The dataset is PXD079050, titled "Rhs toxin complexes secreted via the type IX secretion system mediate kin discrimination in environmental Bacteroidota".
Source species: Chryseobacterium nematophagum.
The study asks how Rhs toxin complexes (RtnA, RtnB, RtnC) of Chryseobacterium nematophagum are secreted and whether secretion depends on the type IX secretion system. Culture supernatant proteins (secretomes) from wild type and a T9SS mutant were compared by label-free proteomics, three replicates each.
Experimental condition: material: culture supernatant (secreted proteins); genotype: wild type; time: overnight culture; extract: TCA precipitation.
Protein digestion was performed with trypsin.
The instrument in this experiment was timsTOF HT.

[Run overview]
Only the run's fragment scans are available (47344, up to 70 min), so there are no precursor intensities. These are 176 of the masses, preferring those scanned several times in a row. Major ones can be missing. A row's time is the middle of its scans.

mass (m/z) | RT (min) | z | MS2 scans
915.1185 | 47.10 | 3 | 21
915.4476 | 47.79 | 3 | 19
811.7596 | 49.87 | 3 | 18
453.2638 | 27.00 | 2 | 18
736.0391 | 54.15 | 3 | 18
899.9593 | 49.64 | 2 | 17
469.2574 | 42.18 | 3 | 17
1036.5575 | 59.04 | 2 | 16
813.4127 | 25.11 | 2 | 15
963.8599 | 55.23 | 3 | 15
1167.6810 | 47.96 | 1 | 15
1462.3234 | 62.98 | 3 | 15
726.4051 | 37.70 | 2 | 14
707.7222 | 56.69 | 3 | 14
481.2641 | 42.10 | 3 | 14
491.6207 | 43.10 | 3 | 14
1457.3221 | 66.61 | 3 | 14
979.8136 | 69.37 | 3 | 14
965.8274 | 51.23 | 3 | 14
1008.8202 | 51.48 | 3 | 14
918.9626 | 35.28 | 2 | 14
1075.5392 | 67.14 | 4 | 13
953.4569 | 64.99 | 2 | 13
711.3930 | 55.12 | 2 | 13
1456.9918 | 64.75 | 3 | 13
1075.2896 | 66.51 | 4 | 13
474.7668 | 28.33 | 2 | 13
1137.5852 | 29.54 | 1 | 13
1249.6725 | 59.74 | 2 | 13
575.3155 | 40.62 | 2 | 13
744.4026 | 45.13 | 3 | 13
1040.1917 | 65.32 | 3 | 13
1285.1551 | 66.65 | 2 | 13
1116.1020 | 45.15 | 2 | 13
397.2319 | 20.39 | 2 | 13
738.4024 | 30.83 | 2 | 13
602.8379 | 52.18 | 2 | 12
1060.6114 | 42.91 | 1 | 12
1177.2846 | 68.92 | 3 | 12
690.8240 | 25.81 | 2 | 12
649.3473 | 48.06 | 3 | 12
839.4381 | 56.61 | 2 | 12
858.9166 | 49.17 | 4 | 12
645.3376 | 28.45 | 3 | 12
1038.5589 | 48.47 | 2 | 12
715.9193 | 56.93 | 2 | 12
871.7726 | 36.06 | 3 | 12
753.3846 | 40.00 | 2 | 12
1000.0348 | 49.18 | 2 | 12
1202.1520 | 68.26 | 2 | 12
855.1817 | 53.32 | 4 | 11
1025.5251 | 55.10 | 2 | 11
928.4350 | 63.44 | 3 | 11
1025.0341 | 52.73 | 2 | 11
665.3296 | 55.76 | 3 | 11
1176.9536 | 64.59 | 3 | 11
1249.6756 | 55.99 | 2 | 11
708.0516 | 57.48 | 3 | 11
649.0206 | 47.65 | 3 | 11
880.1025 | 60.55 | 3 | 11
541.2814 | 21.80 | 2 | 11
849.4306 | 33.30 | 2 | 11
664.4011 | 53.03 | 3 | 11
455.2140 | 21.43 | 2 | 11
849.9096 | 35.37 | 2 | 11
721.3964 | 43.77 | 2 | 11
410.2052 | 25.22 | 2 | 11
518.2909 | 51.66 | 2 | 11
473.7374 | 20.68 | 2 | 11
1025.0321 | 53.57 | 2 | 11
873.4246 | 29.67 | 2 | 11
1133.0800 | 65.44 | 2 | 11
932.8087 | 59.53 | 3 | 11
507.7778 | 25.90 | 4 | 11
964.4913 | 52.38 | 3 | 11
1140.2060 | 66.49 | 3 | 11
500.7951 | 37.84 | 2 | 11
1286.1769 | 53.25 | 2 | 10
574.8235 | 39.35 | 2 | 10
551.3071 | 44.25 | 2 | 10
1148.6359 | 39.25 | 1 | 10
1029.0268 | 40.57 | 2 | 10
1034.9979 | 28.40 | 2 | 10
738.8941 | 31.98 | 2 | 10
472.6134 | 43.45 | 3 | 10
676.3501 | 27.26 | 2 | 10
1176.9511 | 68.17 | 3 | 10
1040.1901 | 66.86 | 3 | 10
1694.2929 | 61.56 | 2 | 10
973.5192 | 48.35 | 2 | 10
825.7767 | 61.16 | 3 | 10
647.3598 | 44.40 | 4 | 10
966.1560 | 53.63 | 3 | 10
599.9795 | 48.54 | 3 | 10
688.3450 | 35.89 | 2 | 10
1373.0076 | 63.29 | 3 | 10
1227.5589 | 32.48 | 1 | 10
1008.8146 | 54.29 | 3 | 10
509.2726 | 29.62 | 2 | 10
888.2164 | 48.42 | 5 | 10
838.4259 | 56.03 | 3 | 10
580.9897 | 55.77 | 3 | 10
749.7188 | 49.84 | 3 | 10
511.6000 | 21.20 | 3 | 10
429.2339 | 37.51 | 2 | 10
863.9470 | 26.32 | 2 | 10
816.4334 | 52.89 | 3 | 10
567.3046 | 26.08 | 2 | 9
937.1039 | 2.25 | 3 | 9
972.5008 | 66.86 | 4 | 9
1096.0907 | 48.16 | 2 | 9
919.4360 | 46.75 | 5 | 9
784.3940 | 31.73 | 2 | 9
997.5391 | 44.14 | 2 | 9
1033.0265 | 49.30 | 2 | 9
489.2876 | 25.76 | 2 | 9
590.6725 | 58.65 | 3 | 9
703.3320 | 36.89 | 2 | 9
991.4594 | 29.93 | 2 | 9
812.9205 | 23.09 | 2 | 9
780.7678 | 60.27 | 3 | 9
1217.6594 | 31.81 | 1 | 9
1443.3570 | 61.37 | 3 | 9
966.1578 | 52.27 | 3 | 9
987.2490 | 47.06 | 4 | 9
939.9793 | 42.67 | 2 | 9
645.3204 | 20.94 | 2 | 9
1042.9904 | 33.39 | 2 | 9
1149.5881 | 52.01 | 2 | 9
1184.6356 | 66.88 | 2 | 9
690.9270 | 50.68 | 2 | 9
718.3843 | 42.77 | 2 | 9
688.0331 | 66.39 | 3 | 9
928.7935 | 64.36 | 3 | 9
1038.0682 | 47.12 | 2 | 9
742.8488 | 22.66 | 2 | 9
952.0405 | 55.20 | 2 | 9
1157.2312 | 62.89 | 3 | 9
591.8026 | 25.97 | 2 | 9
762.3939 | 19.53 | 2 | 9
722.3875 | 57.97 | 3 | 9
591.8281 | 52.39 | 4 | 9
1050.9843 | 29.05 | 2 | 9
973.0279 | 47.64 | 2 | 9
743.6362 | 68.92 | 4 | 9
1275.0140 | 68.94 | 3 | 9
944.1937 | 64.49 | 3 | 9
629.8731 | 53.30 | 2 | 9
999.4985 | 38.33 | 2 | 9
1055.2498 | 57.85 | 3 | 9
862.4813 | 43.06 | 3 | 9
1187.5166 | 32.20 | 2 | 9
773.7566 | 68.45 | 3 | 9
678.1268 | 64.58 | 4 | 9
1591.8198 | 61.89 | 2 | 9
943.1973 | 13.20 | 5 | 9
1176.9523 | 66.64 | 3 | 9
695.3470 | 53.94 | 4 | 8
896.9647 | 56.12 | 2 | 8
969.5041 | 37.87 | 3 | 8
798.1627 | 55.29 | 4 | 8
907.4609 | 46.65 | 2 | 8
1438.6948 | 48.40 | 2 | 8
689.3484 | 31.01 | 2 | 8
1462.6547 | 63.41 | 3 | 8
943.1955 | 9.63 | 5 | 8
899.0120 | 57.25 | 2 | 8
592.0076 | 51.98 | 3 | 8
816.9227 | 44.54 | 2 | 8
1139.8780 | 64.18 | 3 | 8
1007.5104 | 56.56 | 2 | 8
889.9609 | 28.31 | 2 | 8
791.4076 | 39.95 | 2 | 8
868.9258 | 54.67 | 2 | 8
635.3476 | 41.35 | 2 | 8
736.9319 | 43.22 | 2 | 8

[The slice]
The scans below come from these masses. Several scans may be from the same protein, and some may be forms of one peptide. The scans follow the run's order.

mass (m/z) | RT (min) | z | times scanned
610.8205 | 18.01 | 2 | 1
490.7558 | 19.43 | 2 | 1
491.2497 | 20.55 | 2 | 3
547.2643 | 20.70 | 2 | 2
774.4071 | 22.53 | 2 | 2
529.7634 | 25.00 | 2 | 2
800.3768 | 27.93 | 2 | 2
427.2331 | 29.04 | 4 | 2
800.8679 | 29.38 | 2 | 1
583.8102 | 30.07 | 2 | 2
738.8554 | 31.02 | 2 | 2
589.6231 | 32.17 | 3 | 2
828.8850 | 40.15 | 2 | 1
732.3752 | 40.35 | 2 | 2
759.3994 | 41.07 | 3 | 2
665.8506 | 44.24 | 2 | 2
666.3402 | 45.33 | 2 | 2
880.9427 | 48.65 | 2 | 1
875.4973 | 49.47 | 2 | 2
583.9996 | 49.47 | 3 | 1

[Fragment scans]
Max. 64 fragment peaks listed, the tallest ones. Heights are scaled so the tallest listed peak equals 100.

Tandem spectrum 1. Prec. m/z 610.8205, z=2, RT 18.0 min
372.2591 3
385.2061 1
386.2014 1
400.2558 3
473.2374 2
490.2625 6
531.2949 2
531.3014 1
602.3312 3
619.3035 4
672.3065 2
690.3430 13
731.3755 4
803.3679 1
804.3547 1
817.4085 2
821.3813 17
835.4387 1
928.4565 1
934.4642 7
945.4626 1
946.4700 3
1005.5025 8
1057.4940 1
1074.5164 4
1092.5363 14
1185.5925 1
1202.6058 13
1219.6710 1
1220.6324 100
Peaks accounted for: 490.26 = y4 | 619.30 = y5 +E | 690.34 = y6 +A | 821.38 = y7 +M | 934.46 = y8 +L | 1005.50 = y9 +A | 1092.54 = y10 +S | 400.26 = b4 | 531.29 = b5 +M | 602.33 = b6 +A | 731.38 = b7 +E | 946.47 = b9 +SQ | 1074.52 = b10 +Q | 386.20 = y3-NH3 | 473.24 = y4-NH3 | 803.37 = y7-H2O | 804.35 = y7-NH3 | 928.46 = b9-H2O | 1057.49 = b10-NH3 | 372.26 = a4 | 1220.63 = precursor
Best hit: KSALMAESQQK
Confidence: firm
Protein: Tetratricopeptide repeat protein (D1632_17585, A0A3M7L824)

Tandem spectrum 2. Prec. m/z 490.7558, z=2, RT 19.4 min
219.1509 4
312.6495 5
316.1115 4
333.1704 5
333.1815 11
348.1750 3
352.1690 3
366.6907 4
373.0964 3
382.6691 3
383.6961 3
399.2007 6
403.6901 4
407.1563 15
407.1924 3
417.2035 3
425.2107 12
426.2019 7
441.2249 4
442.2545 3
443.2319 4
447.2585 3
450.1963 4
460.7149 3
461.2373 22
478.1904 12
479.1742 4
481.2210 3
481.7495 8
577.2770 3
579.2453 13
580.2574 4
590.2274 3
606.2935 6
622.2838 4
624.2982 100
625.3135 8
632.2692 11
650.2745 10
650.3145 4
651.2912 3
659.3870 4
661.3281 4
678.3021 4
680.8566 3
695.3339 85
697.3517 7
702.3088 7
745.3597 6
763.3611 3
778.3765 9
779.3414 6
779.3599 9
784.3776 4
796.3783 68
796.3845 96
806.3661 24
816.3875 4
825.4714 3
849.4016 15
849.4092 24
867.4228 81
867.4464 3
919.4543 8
Peaks accounted for: 333.18 = y3 +DAK | 461.24 = y4 +Q | 624.30 = y5 +Y | 312.65 = y5++ | 695.33 = y6 +A | 348.18 = y6++ | 796.38 = y7 +T | 867.42 = y8 +A | 763.36 = b7 | 443.23 = y4-H2O | 606.29 = y5-H2O | 678.30 = y6-NH3 | 778.38 = y7-H2O | 779.36 = y7-NH3 | 849.41 = y8-H2O | 425.21 = y8-H2O++ | 745.36 = b7-H2O | 816.39 = b8-H2O | 481.75 = precursor-H2O++ | 407.16 = int(YQD) | 407.19 = int(ATAY) | 478.19 = int(AYQD)
Best hit: LATAYQDAK
Confidence: firm
Protein: Tetratricopeptide repeat protein (D1632_17585, A0A3M7L824)

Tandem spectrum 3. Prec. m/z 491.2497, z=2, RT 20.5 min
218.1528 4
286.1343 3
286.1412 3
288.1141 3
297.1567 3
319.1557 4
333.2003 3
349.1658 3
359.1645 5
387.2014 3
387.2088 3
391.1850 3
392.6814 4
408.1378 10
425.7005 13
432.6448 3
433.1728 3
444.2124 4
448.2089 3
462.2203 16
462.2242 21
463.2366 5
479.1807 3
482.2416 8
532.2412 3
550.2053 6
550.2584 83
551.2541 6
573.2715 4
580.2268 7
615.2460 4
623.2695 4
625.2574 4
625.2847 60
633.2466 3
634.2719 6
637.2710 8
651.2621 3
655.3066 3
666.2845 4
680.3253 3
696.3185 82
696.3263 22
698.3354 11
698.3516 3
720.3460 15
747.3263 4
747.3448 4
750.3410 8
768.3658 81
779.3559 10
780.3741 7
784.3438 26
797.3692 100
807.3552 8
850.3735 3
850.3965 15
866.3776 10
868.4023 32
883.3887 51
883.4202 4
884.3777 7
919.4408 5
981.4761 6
Relative to scan 2, this peptide measures about 0.99 Da heavier. Moved by the same mass: scan 2's y4 to 462.22, y5 to 625.28, y6 to 696.32, y7 to 797.37, y8 to 868.40.
Peaks accounted for: 218.15 = y2 +AK | 462.22 = y4 +Q[Deamidated]D | 625.28 = y5 +Y | 696.32 = y6 +A | 797.37 = y7 +T | 868.40 = y8 +A | 444.21 = y4-H2O | 779.36 = y7-H2O | 850.40 = y8-H2O | 425.70 = y8-H2O++ | 747.33 = b7-NH3 | 482.24 = precursor-H2O++ | 408.14 = int(YQ[Deamidated]D) | 479.18 = int(AYQ[Deamidated]D)
Best hit: LATAYQ[Deamidated]DAK
Confidence: firm
Protein: Tetratricopeptide repeat protein (D1632_17585, A0A3M7L824)

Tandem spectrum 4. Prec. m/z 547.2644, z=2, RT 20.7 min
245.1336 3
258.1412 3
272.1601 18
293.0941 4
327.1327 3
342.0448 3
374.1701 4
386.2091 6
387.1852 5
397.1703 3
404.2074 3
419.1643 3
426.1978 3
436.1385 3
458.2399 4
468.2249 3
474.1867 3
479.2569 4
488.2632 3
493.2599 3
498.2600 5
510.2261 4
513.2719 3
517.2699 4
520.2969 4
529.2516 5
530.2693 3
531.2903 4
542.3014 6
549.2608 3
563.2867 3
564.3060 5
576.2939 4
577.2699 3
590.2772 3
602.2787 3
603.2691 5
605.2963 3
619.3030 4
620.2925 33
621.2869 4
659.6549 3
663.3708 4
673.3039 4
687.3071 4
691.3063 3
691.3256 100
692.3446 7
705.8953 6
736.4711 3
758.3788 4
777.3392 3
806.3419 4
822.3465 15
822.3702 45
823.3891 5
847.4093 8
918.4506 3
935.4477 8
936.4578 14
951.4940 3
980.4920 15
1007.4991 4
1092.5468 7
Peaks accounted for: 404.21 = y3 +QQ[Deamidated]K | 620.29 = y5 +ES | 691.33 = y6 +A | 822.37 = y7 +M | 935.45 = y8 +L | 468.22 = y8++ | 272.16 = b3 +SAL | 603.27 = b6 +MAE | 387.19 = y3-NH3 | 602.28 = y5-H2O | 673.30 = y6-H2O | 245.13 = int(LM)
Best hit: SALMAESQQ[Deamidated]K
Confidence: fair
Other candidates: SALMAESQ[Deamidated]QK [speculative]
Protein: Tetratricopeptide repeat protein (D1632_17585, A0A3M7L824)

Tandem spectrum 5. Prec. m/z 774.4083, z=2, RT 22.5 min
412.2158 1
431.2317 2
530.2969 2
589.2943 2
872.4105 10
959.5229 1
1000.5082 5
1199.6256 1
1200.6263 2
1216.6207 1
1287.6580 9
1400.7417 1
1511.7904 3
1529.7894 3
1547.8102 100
Peaks accounted for: 589.29 = y5 | 872.41 = y8 +PAD | 1000.51 = y9 +K | 1200.63 = y11 +TV | 1400.74 = y13 +IS | 959.52 = b9 | 1216.62 = b11 +QE | 1287.66 = b12 +A | 431.23 = b4-H2O | 530.30 = b5-H2O | 1547.81 = precursor
Best hit: FISTVKPADQEANK
Confidence: firm
Protein: Tetratricopeptide repeat protein (D1632_17585, A0A3M7L824)

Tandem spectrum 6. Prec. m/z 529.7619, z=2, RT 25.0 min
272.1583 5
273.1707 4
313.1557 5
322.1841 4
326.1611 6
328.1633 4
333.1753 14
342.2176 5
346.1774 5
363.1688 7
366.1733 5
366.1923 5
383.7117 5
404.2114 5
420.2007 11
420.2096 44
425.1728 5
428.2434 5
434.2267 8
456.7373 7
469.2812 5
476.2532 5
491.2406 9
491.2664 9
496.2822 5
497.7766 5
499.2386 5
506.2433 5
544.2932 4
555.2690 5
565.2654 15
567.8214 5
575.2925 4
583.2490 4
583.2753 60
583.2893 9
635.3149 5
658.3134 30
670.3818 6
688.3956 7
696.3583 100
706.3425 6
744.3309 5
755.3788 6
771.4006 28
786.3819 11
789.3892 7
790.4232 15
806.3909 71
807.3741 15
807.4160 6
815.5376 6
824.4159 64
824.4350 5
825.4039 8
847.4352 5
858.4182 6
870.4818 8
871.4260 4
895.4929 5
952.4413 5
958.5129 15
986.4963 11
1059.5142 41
Peaks accounted for: 333.18 = y3 +EGK | 420.21 = y4 +S | 583.28 = y5 +Y | 696.36 = y6 +L | 824.42 = y7 +Q | 363.17 = b3 +AYQ | 476.25 = b4 +L | 565.27 = y5-H2O
Best hit: AYQLYSEGK
Confidence: firm
Protein: Tetratricopeptide repeat protein (D1632_17585, A0A3M7L824)

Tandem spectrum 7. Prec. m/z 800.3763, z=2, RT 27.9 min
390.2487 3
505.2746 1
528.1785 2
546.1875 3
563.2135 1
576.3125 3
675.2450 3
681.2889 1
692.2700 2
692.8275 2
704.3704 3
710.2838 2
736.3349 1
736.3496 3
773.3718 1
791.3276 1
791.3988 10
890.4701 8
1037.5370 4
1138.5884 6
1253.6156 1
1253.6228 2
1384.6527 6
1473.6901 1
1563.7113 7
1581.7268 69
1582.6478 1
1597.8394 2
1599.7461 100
Peaks accounted for: 390.25 = y3 +KSR | 505.27 = y4 +D | 576.31 = y5 +A | 704.37 = y6 +Q | 791.40 = y7 +S | 890.47 = y8 +V | 1037.54 = y9 +F | 1138.59 = y10 +T | 1253.62 = y11 +D | 1384.65 = y12 +M | 692.83 = y12++ | 736.35 = y13++ +S | 563.21 = b5 | 710.28 = b6 +F | 546.19 = b5-NH3 | 692.27 = b6-H2O | 1599.75 = precursor
Best hit: QSMDTFVSQADKSR
Confidence: firm
Protein: Tetratricopeptide repeat protein (D1632_17585, A0A3M7L824)

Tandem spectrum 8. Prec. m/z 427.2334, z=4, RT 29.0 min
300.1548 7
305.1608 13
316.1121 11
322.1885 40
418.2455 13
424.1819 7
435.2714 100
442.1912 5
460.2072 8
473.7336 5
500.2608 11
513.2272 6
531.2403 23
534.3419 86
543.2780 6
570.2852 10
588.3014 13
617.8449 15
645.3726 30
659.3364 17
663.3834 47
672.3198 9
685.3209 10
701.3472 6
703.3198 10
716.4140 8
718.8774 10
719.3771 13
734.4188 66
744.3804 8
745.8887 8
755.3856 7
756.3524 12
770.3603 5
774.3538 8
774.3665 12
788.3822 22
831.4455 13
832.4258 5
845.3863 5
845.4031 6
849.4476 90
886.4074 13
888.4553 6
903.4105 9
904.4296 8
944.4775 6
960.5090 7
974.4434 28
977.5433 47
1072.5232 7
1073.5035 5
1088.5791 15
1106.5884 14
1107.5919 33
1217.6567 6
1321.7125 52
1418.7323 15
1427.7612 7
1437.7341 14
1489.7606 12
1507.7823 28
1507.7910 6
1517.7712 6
Peaks accounted for: 322.19 = y2 +FR | 435.27 = y3 +L | 534.34 = y4 +V | 663.38 = y5 +E | 734.42 = y6 +A | 849.45 = y7 +D | 977.54 = y8 +K | 1106.59 = y9 +E | 617.84 = y10++ +K | 1321.71 = y11 +S | 718.88 = y12++ +D | 1507.78 = y13 +A | 305.16 = y2-NH3 | 418.25 = y3-NH3 | 645.37 = y5-H2O | 716.41 = y6-H2O | 831.45 = y7-H2O | 832.43 = y7-NH3 | 960.51 = y8-NH3 | 1088.58 = y9-H2O | 1217.66 = y10-NH3 | 1418.73 = y12-H2O | 1489.76 = y13-H2O | 300.15 = int(AEV) | 316.11 = int(DAE) | 460.21 = int(DSKE) | 719.38 = y12++ iso1
Best hit: VVADSKEKDAEVLFR
Confidence: firm
Protein: Tetratricopeptide repeat protein (D1632_17585, A0A3M7L824)

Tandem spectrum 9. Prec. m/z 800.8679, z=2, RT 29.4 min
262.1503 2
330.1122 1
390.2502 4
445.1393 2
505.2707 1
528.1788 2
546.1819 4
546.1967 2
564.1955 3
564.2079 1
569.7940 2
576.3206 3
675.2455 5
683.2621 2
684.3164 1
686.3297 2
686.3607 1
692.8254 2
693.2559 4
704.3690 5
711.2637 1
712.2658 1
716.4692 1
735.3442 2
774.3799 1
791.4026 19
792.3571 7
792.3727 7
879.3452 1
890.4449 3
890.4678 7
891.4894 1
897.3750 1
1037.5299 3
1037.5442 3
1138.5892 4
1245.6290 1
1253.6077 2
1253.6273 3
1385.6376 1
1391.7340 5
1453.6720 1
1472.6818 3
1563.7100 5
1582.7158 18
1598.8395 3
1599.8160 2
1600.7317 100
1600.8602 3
Compared with scan 7, this peptide measures about 0.98 Da heavier. The peaks in common include scan 7's y5, y6, y7, y8, y9, y10, y11 and y12++. Moved by the same mass: that scan's b5 to 564.20, b6 to 711.26.
Peaks accounted for: 262.15 = y2 +SR | 390.25 = y3 +K | 505.27 = y4 +D | 576.32 = y5 +A | 704.37 = y6 +Q | 791.40 = y7 +S | 890.47 = y8 +V | 1037.54 = y9 +F | 1138.59 = y10 +T | 569.79 = y10++ | 1253.61 = y11 +D | 692.83 = y12++ +M | 564.20 = b5 | 711.26 = b6 +F | 897.38 = b8 +VS | 686.36 = y6-H2O | 774.38 = y7-NH3 | 684.32 = y12-NH3++ | 1453.67 = y13-H2O | 330.11 = b3-H2O | 445.14 = b4-H2O | 546.18 = b5-H2O | 693.26 = b6-H2O | 879.35 = b8-H2O | 792.36 = precursor-NH3++ | 1600.73 = precursor
Best hit: Q[Deamidated]SMDTFVSQADKSR
Confidence: firm
Protein: Tetratricopeptide repeat protein (D1632_17585, A0A3M7L824)

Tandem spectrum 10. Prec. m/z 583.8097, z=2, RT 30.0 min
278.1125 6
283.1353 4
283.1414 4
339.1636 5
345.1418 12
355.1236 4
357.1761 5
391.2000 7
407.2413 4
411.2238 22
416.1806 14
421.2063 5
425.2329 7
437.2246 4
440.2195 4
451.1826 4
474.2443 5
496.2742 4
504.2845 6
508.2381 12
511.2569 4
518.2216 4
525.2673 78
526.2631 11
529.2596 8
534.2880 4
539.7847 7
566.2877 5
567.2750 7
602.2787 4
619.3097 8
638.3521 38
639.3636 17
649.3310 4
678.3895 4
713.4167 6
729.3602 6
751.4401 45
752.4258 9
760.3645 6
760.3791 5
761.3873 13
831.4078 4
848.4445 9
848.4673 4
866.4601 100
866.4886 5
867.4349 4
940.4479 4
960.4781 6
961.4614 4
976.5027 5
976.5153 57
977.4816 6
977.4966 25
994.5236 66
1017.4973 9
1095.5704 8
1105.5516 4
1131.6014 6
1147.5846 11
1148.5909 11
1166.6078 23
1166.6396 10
Peaks accounted for: 411.22 = y3 +YTK | 525.27 = y4 +N | 638.35 = y5 +I | 751.44 = y6 +L | 866.46 = y7 +D | 994.52 = y8 +Q | 1095.57 = y9 +T | 416.18 = b4 | 529.26 = b5 +L | 508.24 = y4-NH3 | 848.44 = y7-H2O | 976.52 = y8-H2O | 977.50 = y8-NH3 | 283.14 = b3-H2O | 511.26 = b5-H2O | 1166.61 = precursor | 278.11 = int(NY) | 345.14 = int(TQD) | 357.18 = int(QDL) | 391.20 = int(INY) | 504.28 = int(LINY)
Best hit: ATQDLINYTK
Confidence: firm
Protein: Tetratricopeptide repeat protein (D1632_17585, A0A3M7L824)

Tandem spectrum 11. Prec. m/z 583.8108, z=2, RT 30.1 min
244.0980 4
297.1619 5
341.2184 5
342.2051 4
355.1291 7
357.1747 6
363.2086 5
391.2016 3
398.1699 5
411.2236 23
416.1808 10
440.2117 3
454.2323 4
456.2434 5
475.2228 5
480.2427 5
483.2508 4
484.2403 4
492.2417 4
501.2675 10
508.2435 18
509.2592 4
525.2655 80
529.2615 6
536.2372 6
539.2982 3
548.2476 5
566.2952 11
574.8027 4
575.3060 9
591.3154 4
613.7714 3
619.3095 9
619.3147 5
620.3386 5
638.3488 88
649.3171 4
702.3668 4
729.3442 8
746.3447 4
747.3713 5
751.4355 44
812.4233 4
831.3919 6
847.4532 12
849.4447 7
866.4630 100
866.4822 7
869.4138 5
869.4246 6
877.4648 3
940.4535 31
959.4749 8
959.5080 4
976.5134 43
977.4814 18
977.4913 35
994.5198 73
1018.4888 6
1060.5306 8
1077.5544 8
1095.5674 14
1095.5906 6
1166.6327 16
The same precursor as scan 10 and at about the same time. Recurring here: scan 10's b5, y3, y4, y5, y6, y7, y8 and y9.
Peaks accounted for: 411.22 = y3 +YTK | 525.27 = y4 +N | 638.35 = y5 +I | 751.44 = y6 +L | 866.46 = y7 +D | 994.52 = y8 +Q | 1095.57 = y9 +T | 416.18 = b4 | 529.26 = b5 +L | 508.24 = y4-NH3 | 620.34 = y5-H2O | 976.51 = y8-H2O | 977.49 = y8-NH3 | 1077.55 = y9-H2O | 398.17 = b4-H2O | 501.27 = a5 | 574.80 = precursor-H2O++ | 341.22 = int(LIN) | 342.21 = int(DLI) | 357.17 = int(QDL) | 456.24 = int(DLIN) | 492.24 = int(INYT)
Best hit: ATQDLINYTK
Confidence: firm
Protein: Tetratricopeptide repeat protein (D1632_17585, A0A3M7L824)

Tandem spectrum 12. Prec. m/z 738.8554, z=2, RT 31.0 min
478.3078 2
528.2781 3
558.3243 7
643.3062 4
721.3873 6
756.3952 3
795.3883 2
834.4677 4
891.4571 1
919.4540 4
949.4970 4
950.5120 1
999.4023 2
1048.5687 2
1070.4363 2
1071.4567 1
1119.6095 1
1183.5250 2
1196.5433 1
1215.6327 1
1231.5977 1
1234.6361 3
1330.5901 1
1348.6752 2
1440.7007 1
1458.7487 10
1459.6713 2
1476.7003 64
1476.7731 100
Peaks accounted for: 478.31 = y4 | 795.39 = y7 +DSD | 999.40 = b10 | 1070.44 = b11 +A | 1183.53 = b12 +L | 1330.59 = b13 +F | 1476.70 = precursor
Best hit: [Gln->pyro-Glu]-QVAANSQDSDALFK
Confidence: good
Protein: Tetratricopeptide repeat protein (D1632_17585, A0A3M7L824)

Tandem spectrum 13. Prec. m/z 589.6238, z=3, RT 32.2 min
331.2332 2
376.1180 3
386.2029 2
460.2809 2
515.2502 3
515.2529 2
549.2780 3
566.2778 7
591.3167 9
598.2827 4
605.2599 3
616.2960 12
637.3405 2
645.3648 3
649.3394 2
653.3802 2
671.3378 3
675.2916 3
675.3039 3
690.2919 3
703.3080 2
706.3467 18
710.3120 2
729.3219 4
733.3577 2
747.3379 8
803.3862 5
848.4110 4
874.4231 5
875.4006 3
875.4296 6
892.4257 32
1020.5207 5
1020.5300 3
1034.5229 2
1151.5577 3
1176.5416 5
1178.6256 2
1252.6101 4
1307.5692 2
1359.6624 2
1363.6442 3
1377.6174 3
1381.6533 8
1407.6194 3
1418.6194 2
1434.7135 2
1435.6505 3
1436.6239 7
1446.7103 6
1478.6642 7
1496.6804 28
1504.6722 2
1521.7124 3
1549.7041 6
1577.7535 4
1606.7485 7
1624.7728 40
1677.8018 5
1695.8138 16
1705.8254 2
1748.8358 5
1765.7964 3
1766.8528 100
Peaks accounted for: 331.23 = y3 +LAK | 460.28 = y4 +E | 591.32 = y5 +M | 706.35 = y6 +D | 892.43 = y7 +W | 1020.52 = y8 +K | 1151.56 = y9 +M | 1252.61 = y10 +T | 1381.65 = y11 +E | 1496.68 = y12 +D | 1624.77 = y13 +K | 1695.81 = y14 +A | 848.41 = y14++ | 386.20 = b4 | 515.25 = b5 +E | 616.30 = b6 +T | 747.34 = b7 +M | 875.43 = b8 +K | 1176.54 = b10 +WD | 1307.57 = b11 +M | 1436.62 = b12 +E | 1549.70 = b13 +L | 874.42 = y7-H2O | 875.40 = y7-NH3 | 1363.64 = y11-H2O | 1478.66 = y12-H2O | 1606.75 = y13-H2O | 1677.80 = y14-H2O | 598.28 = b6-H2O | 729.32 = b7-H2O | 1418.62 = b12-H2O | 1521.71 = a13 | 1766.85 = precursor | 376.12 = int(DME)
Best hit: AAKDETMKWDMELAK
Confidence: firm
Protein: Tetratricopeptide repeat protein (D1632_17585, A0A3M7L824)

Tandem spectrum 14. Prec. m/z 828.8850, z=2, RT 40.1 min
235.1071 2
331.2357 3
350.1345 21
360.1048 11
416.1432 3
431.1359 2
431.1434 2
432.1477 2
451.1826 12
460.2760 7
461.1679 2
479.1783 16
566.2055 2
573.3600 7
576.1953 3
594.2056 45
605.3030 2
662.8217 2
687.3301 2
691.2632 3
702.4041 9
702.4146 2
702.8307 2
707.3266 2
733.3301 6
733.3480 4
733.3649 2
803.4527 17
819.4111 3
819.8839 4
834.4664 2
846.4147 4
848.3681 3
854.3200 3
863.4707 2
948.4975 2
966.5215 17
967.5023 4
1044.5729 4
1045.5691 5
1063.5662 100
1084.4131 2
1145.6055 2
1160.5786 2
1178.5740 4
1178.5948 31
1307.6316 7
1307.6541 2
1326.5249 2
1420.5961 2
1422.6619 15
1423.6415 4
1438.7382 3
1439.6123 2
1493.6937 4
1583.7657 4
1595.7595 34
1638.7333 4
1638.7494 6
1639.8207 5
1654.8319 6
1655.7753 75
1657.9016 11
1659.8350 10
Peaks accounted for: 331.24 = y3 +IAK | 460.28 = y4 +E | 573.36 = y5 +L | 702.40 = y6 +Q[Deamidated] | 803.45 = y7 +T | 966.52 = y8 +Y | 1063.57 = y9 +P | 1178.59 = y10 +D | 1307.63 = y11 +E | 1422.66 = y12 +D | 1493.69 = y13 +A | 235.11 = b2 +YA | 350.13 = b3 +D | 479.18 = b4 +E | 594.21 = b5 +D | 691.26 = b6 +P | 854.32 = b7 +Y | 1084.41 = b9 +TQ[Deamidated] | 1326.52 = b11 +LE | 1439.61 = b12 +I | 948.50 = y8-H2O | 1045.57 = y9-H2O | 1160.58 = y10-H2O | 702.83 = y12-H2O++ | 461.17 = b4-H2O | 576.20 = b5-H2O | 451.18 = a4 | 566.21 = a5 | 819.88 = precursor-H2O++ | 360.10 = int(DED) | 431.14 = int(ADED)
Best hit: YADEDPYTQ[Deamidated]LEIAK
Confidence: firm
Protein: Tetratricopeptide repeat protein (D1632_17585, A0A3M7L824)

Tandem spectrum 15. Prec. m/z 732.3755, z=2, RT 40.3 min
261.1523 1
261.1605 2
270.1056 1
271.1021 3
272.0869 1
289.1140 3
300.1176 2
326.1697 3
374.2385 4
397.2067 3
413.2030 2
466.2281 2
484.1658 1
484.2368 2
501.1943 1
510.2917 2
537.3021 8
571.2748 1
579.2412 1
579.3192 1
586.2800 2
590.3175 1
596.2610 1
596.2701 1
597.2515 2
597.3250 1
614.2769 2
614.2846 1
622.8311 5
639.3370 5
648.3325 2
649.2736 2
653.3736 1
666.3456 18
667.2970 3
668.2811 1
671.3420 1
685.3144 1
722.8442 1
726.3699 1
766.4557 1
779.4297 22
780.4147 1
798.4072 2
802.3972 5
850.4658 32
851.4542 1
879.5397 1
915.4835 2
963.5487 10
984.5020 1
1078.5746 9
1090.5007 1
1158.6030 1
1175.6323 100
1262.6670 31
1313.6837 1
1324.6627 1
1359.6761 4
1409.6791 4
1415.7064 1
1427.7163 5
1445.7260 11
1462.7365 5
Peaks accounted for: 261.15 = y2 +NK | 374.24 = y3 +L | 537.30 = y4 +Y | 666.35 = y5 +E | 779.43 = y6 +I | 850.47 = y7 +A | 963.55 = y8 +L | 1078.57 = y9 +D | 1175.63 = y10 +P | 1262.67 = y11 +S | 289.11 = b3 +NSS | 501.19 = b5 +PD | 614.28 = b6 +L | 685.31 = b7 +A | 1090.50 = b10 +IEY | 648.33 = y5-H2O | 1158.60 = y10-NH3 | 579.32 = y10-H2O++ | 622.83 = y11-H2O++ | 271.10 = b3-H2O | 272.09 = b3-NH3 | 484.17 = b5-NH3 | 596.27 = b6-H2O | 597.25 = b6-NH3 | 667.30 = b7-H2O | 668.28 = b7-NH3 | 586.28 = a6 | 300.12 = int(SPD) | 326.17 = int(PDL) | 397.21 = int(PDLA) | 413.20 = int(SPDL) | 510.29 = int(PDLAI) | 639.34 = int(PDLAIE)
Best hit: NSSPDLAIEYLNK
Confidence: firm
Protein: Tetratricopeptide repeat protein (D1632_17585, A0A3M7L824)

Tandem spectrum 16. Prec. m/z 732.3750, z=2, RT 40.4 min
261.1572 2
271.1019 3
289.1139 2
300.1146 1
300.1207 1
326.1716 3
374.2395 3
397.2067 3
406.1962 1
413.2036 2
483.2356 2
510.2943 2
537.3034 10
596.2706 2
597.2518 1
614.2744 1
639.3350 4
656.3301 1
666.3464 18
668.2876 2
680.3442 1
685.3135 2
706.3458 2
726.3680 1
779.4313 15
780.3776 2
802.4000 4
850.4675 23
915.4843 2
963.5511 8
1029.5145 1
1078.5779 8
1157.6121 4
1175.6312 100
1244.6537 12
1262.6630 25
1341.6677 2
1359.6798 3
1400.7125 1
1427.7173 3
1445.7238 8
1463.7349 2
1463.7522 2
Same precursor as scan 15 and at about the same time. Recurring here: that scan's y4, y5, y6, y7, y8, y9, y10 and y11.
Peaks accounted for: 261.16 = y2 +NK | 374.24 = y3 +L | 537.30 = y4 +Y | 666.35 = y5 +E | 779.43 = y6 +I | 850.47 = y7 +A | 963.55 = y8 +L | 1078.58 = y9 +D | 1175.63 = y10 +P | 1262.66 = y11 +S | 289.11 = b3 +NSS | 614.27 = b6 +PDL | 685.31 = b7 +A | 1157.61 = y10-H2O | 1244.65 = y11-H2O | 271.10 = b3-H2O | 596.27 = b6-H2O | 597.25 = b6-NH3 | 668.29 = b7-NH3 | 1463.73 = precursor | 300.12 = int(SPD) | 326.17 = int(PDL) | 397.21 = int(PDLA) | 406.20 = int(IEY) | 413.20 = int(SPDL) | 510.29 = int(PDLAI) | 639.34 = int(PDLAIE)
Best hit: NSSPDLAIEYLNK
Confidence: firm
Protein: Tetratricopeptide repeat protein (D1632_17585, A0A3M7L824)

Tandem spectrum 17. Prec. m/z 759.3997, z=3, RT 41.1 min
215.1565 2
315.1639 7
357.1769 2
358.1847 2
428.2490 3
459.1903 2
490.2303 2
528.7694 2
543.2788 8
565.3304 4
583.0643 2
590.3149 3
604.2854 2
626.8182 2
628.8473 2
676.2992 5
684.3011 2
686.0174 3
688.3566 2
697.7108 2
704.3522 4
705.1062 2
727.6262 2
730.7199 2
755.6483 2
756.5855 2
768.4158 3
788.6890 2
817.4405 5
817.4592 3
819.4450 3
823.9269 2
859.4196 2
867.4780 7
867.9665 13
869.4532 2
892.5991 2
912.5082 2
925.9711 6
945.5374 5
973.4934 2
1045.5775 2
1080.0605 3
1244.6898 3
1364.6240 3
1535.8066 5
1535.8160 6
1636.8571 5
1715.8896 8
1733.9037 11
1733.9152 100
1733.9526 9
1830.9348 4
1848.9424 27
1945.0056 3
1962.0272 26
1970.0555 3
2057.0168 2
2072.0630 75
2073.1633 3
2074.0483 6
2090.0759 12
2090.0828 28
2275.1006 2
Peaks accounted for: 590.31 = y5 | 704.35 = y6 +N | 817.44 = y7 +L | 945.54 = y8 +K | 565.33 = y10++ +AI | 1244.69 = y11 +D | 1535.81 = y13 +YQ | 768.42 = y13++ | 1636.86 = y14 +T | 1733.90 = y15 +P | 1848.94 = y16 +D | 1962.03 = y17 +L | 2090.08 = y18 +Q | 315.16 = b3 +SVQ | 428.25 = b4 +L | 543.28 = b5 +D | 1715.89 = y15-H2O | 1830.93 = y16-H2O | 1945.01 = y17-NH3 | 2072.06 = y18-H2O | 357.18 = int(QLD) | 490.23 = int(PTYQ)
Best hit: SVQLDPTYQDAIKLNSEINK
Confidence: firm
Protein: Tetratricopeptide repeat protein (D1632_17585, A0A3M7L824)

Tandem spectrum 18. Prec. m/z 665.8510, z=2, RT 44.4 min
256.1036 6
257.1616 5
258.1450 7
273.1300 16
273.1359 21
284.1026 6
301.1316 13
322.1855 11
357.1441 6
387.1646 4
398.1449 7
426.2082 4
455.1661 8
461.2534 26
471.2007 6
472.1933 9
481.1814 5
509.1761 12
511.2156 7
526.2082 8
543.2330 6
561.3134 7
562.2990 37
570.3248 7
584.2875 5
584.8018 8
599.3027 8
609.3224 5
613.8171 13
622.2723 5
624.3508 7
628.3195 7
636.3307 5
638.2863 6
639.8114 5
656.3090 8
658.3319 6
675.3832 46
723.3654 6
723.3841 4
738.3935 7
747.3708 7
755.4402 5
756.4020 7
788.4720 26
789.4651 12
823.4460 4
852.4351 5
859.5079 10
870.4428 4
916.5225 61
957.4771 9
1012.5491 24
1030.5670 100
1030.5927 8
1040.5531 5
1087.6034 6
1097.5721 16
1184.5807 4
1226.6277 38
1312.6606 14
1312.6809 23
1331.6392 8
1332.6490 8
Peaks accounted for: 461.25 = y3 +WQK | 562.30 = y4 +T | 675.38 = y5 +L | 788.47 = y6 +I | 859.51 = y7 +A | 916.52 = y8 +G | 1030.57 = y9 +N | 301.13 = b2 +NW | 472.19 = b4 +NG | 543.23 = b5 +A | 656.31 = b6 +I | 870.44 = b8 +LT | 1184.58 = b10 +WQ | 257.16 = y2-H2O | 258.15 = y2-NH3 | 1012.55 = y9-H2O | 284.10 = b2-NH3 | 398.14 = b3-NH3 | 455.17 = b4-NH3 | 526.21 = b5-NH3 | 852.44 = b8-H2O | 273.14 = a2 | 628.32 = a6
Best hit: NWNGAILTWQK
Confidence: firm
Protein: Tetratricopeptide repeat protein (D1632_17585, A0A3M7L824)

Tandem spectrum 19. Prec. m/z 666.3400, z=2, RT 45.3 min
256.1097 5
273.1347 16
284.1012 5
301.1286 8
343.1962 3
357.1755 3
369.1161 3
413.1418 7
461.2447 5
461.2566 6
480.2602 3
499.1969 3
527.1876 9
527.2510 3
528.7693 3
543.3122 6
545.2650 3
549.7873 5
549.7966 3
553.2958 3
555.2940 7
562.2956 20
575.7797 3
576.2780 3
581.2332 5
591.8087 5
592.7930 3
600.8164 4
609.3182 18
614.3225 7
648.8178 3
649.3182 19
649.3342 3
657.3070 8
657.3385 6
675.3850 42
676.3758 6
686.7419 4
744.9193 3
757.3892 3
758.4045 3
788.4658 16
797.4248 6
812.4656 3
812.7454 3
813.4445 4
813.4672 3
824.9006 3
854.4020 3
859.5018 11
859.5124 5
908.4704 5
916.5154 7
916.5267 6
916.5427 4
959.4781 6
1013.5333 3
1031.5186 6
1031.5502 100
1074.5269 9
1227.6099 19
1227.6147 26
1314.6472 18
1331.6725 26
Compared with scan 18, this peptide measures about 0.98 Da heavier. Shared peaks include scan 18's b2, y3, y4, y5, y6, y7 and y8. Shifted by that mass: that scan's y9 to 1031.55.
Peaks accounted for: 461.26 = y3 +WQK | 562.30 = y4 +T | 675.39 = y5 +L | 788.47 = y6 +I | 859.50 = y7 +A | 916.53 = y8 +G | 1031.55 = y9 +N[Deamidated] | 609.32 = y10++ +W | 301.13 = b2 +NW | 657.31 = b6 | 545.27 = y4-NH3 | 1013.53 = y9-H2O | 284.10 = b2-NH3 | 527.19 = b5-NH3 | 854.40 = b8-NH3 | 273.13 = a2 | 657.34 = precursor-H2O++ | 1331.67 = precursor | 357.18 = int(N[Deamidated]GAI)
Best hit: NWN[Deamidated]GAILTWQK
Confidence: firm
Protein: Tetratricopeptide repeat protein (D1632_17585, A0A3M7L824)

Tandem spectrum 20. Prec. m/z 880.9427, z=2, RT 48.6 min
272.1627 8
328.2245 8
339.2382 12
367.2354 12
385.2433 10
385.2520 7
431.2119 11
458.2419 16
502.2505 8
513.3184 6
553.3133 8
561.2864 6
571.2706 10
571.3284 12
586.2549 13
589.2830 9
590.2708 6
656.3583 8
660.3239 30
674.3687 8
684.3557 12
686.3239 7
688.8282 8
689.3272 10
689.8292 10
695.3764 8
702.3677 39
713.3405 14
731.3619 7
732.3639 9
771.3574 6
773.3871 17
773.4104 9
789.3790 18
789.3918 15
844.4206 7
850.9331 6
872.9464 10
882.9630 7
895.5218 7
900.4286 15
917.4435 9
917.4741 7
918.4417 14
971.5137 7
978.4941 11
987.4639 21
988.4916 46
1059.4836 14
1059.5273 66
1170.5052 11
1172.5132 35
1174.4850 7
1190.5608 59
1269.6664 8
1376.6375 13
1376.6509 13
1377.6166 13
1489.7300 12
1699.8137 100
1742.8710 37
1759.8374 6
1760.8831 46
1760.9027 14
Peaks accounted for: 789.39 = y6 | 917.44 = y7 +Q | 988.49 = y8 +A | 1059.53 = y9 +A | 1190.56 = y10 +M | 1376.64 = y11 +W | 688.83 = y11++ | 1489.73 = y12 +L | 272.16 = b3 +IGT | 385.24 = b4 +L | 571.33 = b5 +W | 702.37 = b6 +M | 773.41 = b7 +A | 900.43 = y7-NH3 | 367.24 = b4-H2O | 553.31 = b5-H2O | 684.36 = b6-H2O | 674.37 = a6 | 1760.88 = precursor | 431.21 = int(LWM) | 458.24 = int(GTLW) | 502.25 = int(LWMA) | 689.33 = y11++ iso1 | 689.83 = y11++ iso2
Best hit: IGTLWMAAQQ[Deamidated]WQQAK
Confidence: tentative
Other candidates: IGTLWMAAQQWQQ[Deamidated]AK [speculative]; IGTLWMAAQQWQ[Deamidated]QAK [speculative]
Protein: Tetratricopeptide repeat protein (D1632_17585, A0A3M7L824)

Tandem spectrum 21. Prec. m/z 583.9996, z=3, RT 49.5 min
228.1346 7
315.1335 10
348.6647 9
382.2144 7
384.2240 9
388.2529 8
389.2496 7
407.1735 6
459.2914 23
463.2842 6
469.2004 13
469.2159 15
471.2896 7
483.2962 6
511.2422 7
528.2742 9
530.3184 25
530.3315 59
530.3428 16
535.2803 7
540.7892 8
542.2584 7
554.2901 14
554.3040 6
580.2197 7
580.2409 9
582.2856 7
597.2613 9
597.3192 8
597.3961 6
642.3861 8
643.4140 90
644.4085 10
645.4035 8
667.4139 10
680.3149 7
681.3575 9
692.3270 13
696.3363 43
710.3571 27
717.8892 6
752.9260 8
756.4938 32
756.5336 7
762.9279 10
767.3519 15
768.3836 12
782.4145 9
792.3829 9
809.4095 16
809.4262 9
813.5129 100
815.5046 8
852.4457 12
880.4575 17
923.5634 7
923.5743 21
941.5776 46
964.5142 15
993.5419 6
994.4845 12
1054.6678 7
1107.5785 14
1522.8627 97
Peaks accounted for: 388.25 = y4 | 459.29 = y5 +A | 530.33 = y6 +A | 643.41 = y7 +I | 756.49 = y8 +L | 813.51 = y9 +G | 941.58 = y10 +Q | 471.29 = y10++ | 1054.67 = y11 +L | 1522.86 = y16 | 228.13 = b2 +VQ | 511.24 = b5 +PAD | 696.34 = b7 +QG | 809.41 = b8 +L | 994.48 = b10 +QG | 1107.58 = b11 +L | 752.93 = y16-H2O++ | 792.38 = b8-NH3 | 469.20 = int(PADQG) | 582.29 = int(PADQGL)
Best hit: VQPADQGLQGLIAAGLAK
Confidence: firm
Protein: Tetratricopeptide repeat protein (D1632_17585, A0A3M7L824)

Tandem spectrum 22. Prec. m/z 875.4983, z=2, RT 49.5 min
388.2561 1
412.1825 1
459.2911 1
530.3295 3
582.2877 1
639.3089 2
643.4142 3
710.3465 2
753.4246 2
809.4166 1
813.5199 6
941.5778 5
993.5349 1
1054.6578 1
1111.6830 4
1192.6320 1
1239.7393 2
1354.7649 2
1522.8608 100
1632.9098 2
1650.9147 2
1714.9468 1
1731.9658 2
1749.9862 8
The same neutral mass as scan 21, at another charge and at about the same time. The peaks in common include scan 21's y4, y5, y6, y7, y9, y10, y11 and y16.
Peaks accounted for: 388.26 = y4 | 459.29 = y5 +A | 530.33 = y6 +A | 643.41 = y7 +I | 813.52 = y9 +GL | 941.58 = y10 +Q | 1054.66 = y11 +L | 1111.68 = y12 +G | 1239.74 = y13 +Q | 1354.76 = y14 +D | 1522.86 = y16 +PA | 1650.91 = y17 +Q | 639.31 = b6 | 809.42 = b8 +GL | 753.42 = y16-NH3++ | 1632.91 = y17-H2O | 1749.99 = precursor | 412.18 = int(QPAD) | 582.29 = int(PADQGL)
Best hit: VQPADQGLQGLIAAGLAK
Confidence: firm
Protein: Tetratricopeptide repeat protein (D1632_17585, A0A3M7L824)

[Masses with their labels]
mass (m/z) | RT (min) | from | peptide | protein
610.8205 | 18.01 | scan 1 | KSALMAESQQK | Tetratricopeptide repeat protein (A0A3M7L824)
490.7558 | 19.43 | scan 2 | LATAYQDAK | Tetratricopeptide repeat protein (A0A3M7L824)
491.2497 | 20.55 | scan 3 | LATAYQ[Deamidated]DAK | Tetratricopeptide repeat protein (A0A3M7L824)
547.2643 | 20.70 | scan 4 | SALMAESQQ[Deamidated]K (site uncertain) | Tetratricopeptide repeat protein (A0A3M7L824)
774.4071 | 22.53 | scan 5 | FISTVKPADQEANK | Tetratricopeptide repeat protein (A0A3M7L824)
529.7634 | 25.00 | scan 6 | AYQLYSEGK | Tetratricopeptide repeat protein (A0A3M7L824)
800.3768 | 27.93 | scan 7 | QSMDTFVSQADKSR | Tetratricopeptide repeat protein (A0A3M7L824)
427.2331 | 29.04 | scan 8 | VVADSKEKDAEVLFR | Tetratricopeptide repeat protein (A0A3M7L824)
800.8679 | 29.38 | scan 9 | Q[Deamidated]SMDTFVSQADKSR | Tetratricopeptide repeat protein (A0A3M7L824)
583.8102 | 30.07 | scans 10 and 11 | ATQDLINYTK | Tetratricopeptide repeat protein (A0A3M7L824)
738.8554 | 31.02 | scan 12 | [Gln->pyro-Glu]-QVAANSQDSDALFK | Tetratricopeptide repeat protein (A0A3M7L824)
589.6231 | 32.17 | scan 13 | AAKDETMKWDMELAK | Tetratricopeptide repeat protein (A0A3M7L824)
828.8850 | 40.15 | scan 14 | YADEDPYTQ[Deamidated]LEIAK | Tetratricopeptide repeat protein (A0A3M7L824)
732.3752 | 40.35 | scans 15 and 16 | NSSPDLAIEYLNK | Tetratricopeptide repeat protein (A0A3M7L824)
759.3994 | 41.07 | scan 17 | SVQLDPTYQDAIKLNSEINK | Tetratricopeptide repeat protein (A0A3M7L824)
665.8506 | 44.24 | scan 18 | NWNGAILTWQK | Tetratricopeptide repeat protein (A0A3M7L824)
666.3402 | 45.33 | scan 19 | NWN[Deamidated]GAILTWQK | Tetratricopeptide repeat protein (A0A3M7L824)
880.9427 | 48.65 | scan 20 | IGTLWMAAQQ[Deamidated]WQQAK (site uncertain) | Tetratricopeptide repeat protein (A0A3M7L824)
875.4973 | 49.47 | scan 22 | VQPADQGLQGLIAAGLAK | Tetratricopeptide repeat protein (A0A3M7L824)
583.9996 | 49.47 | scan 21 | VQPADQGLQGLIAAGLAK | Tetratricopeptide repeat protein (A0A3M7L824)

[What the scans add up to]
- Scans 1, 2, 3, 4, 5, 6, 7, 8, 9, 10, 11, 12, 13, 14, 15, 16, 17, 18, 19, 20, 21 and 22: 16 peptides of Tetratricopeptide repeat protein (D1632_17585, A0A3M7L824). These scans cover residues 120-134, 145-157, 209-223, 256-279, 311-319, 325-356, 364-374, 380-394, 420-453, 488-501 and 530-549 of its 549 residues.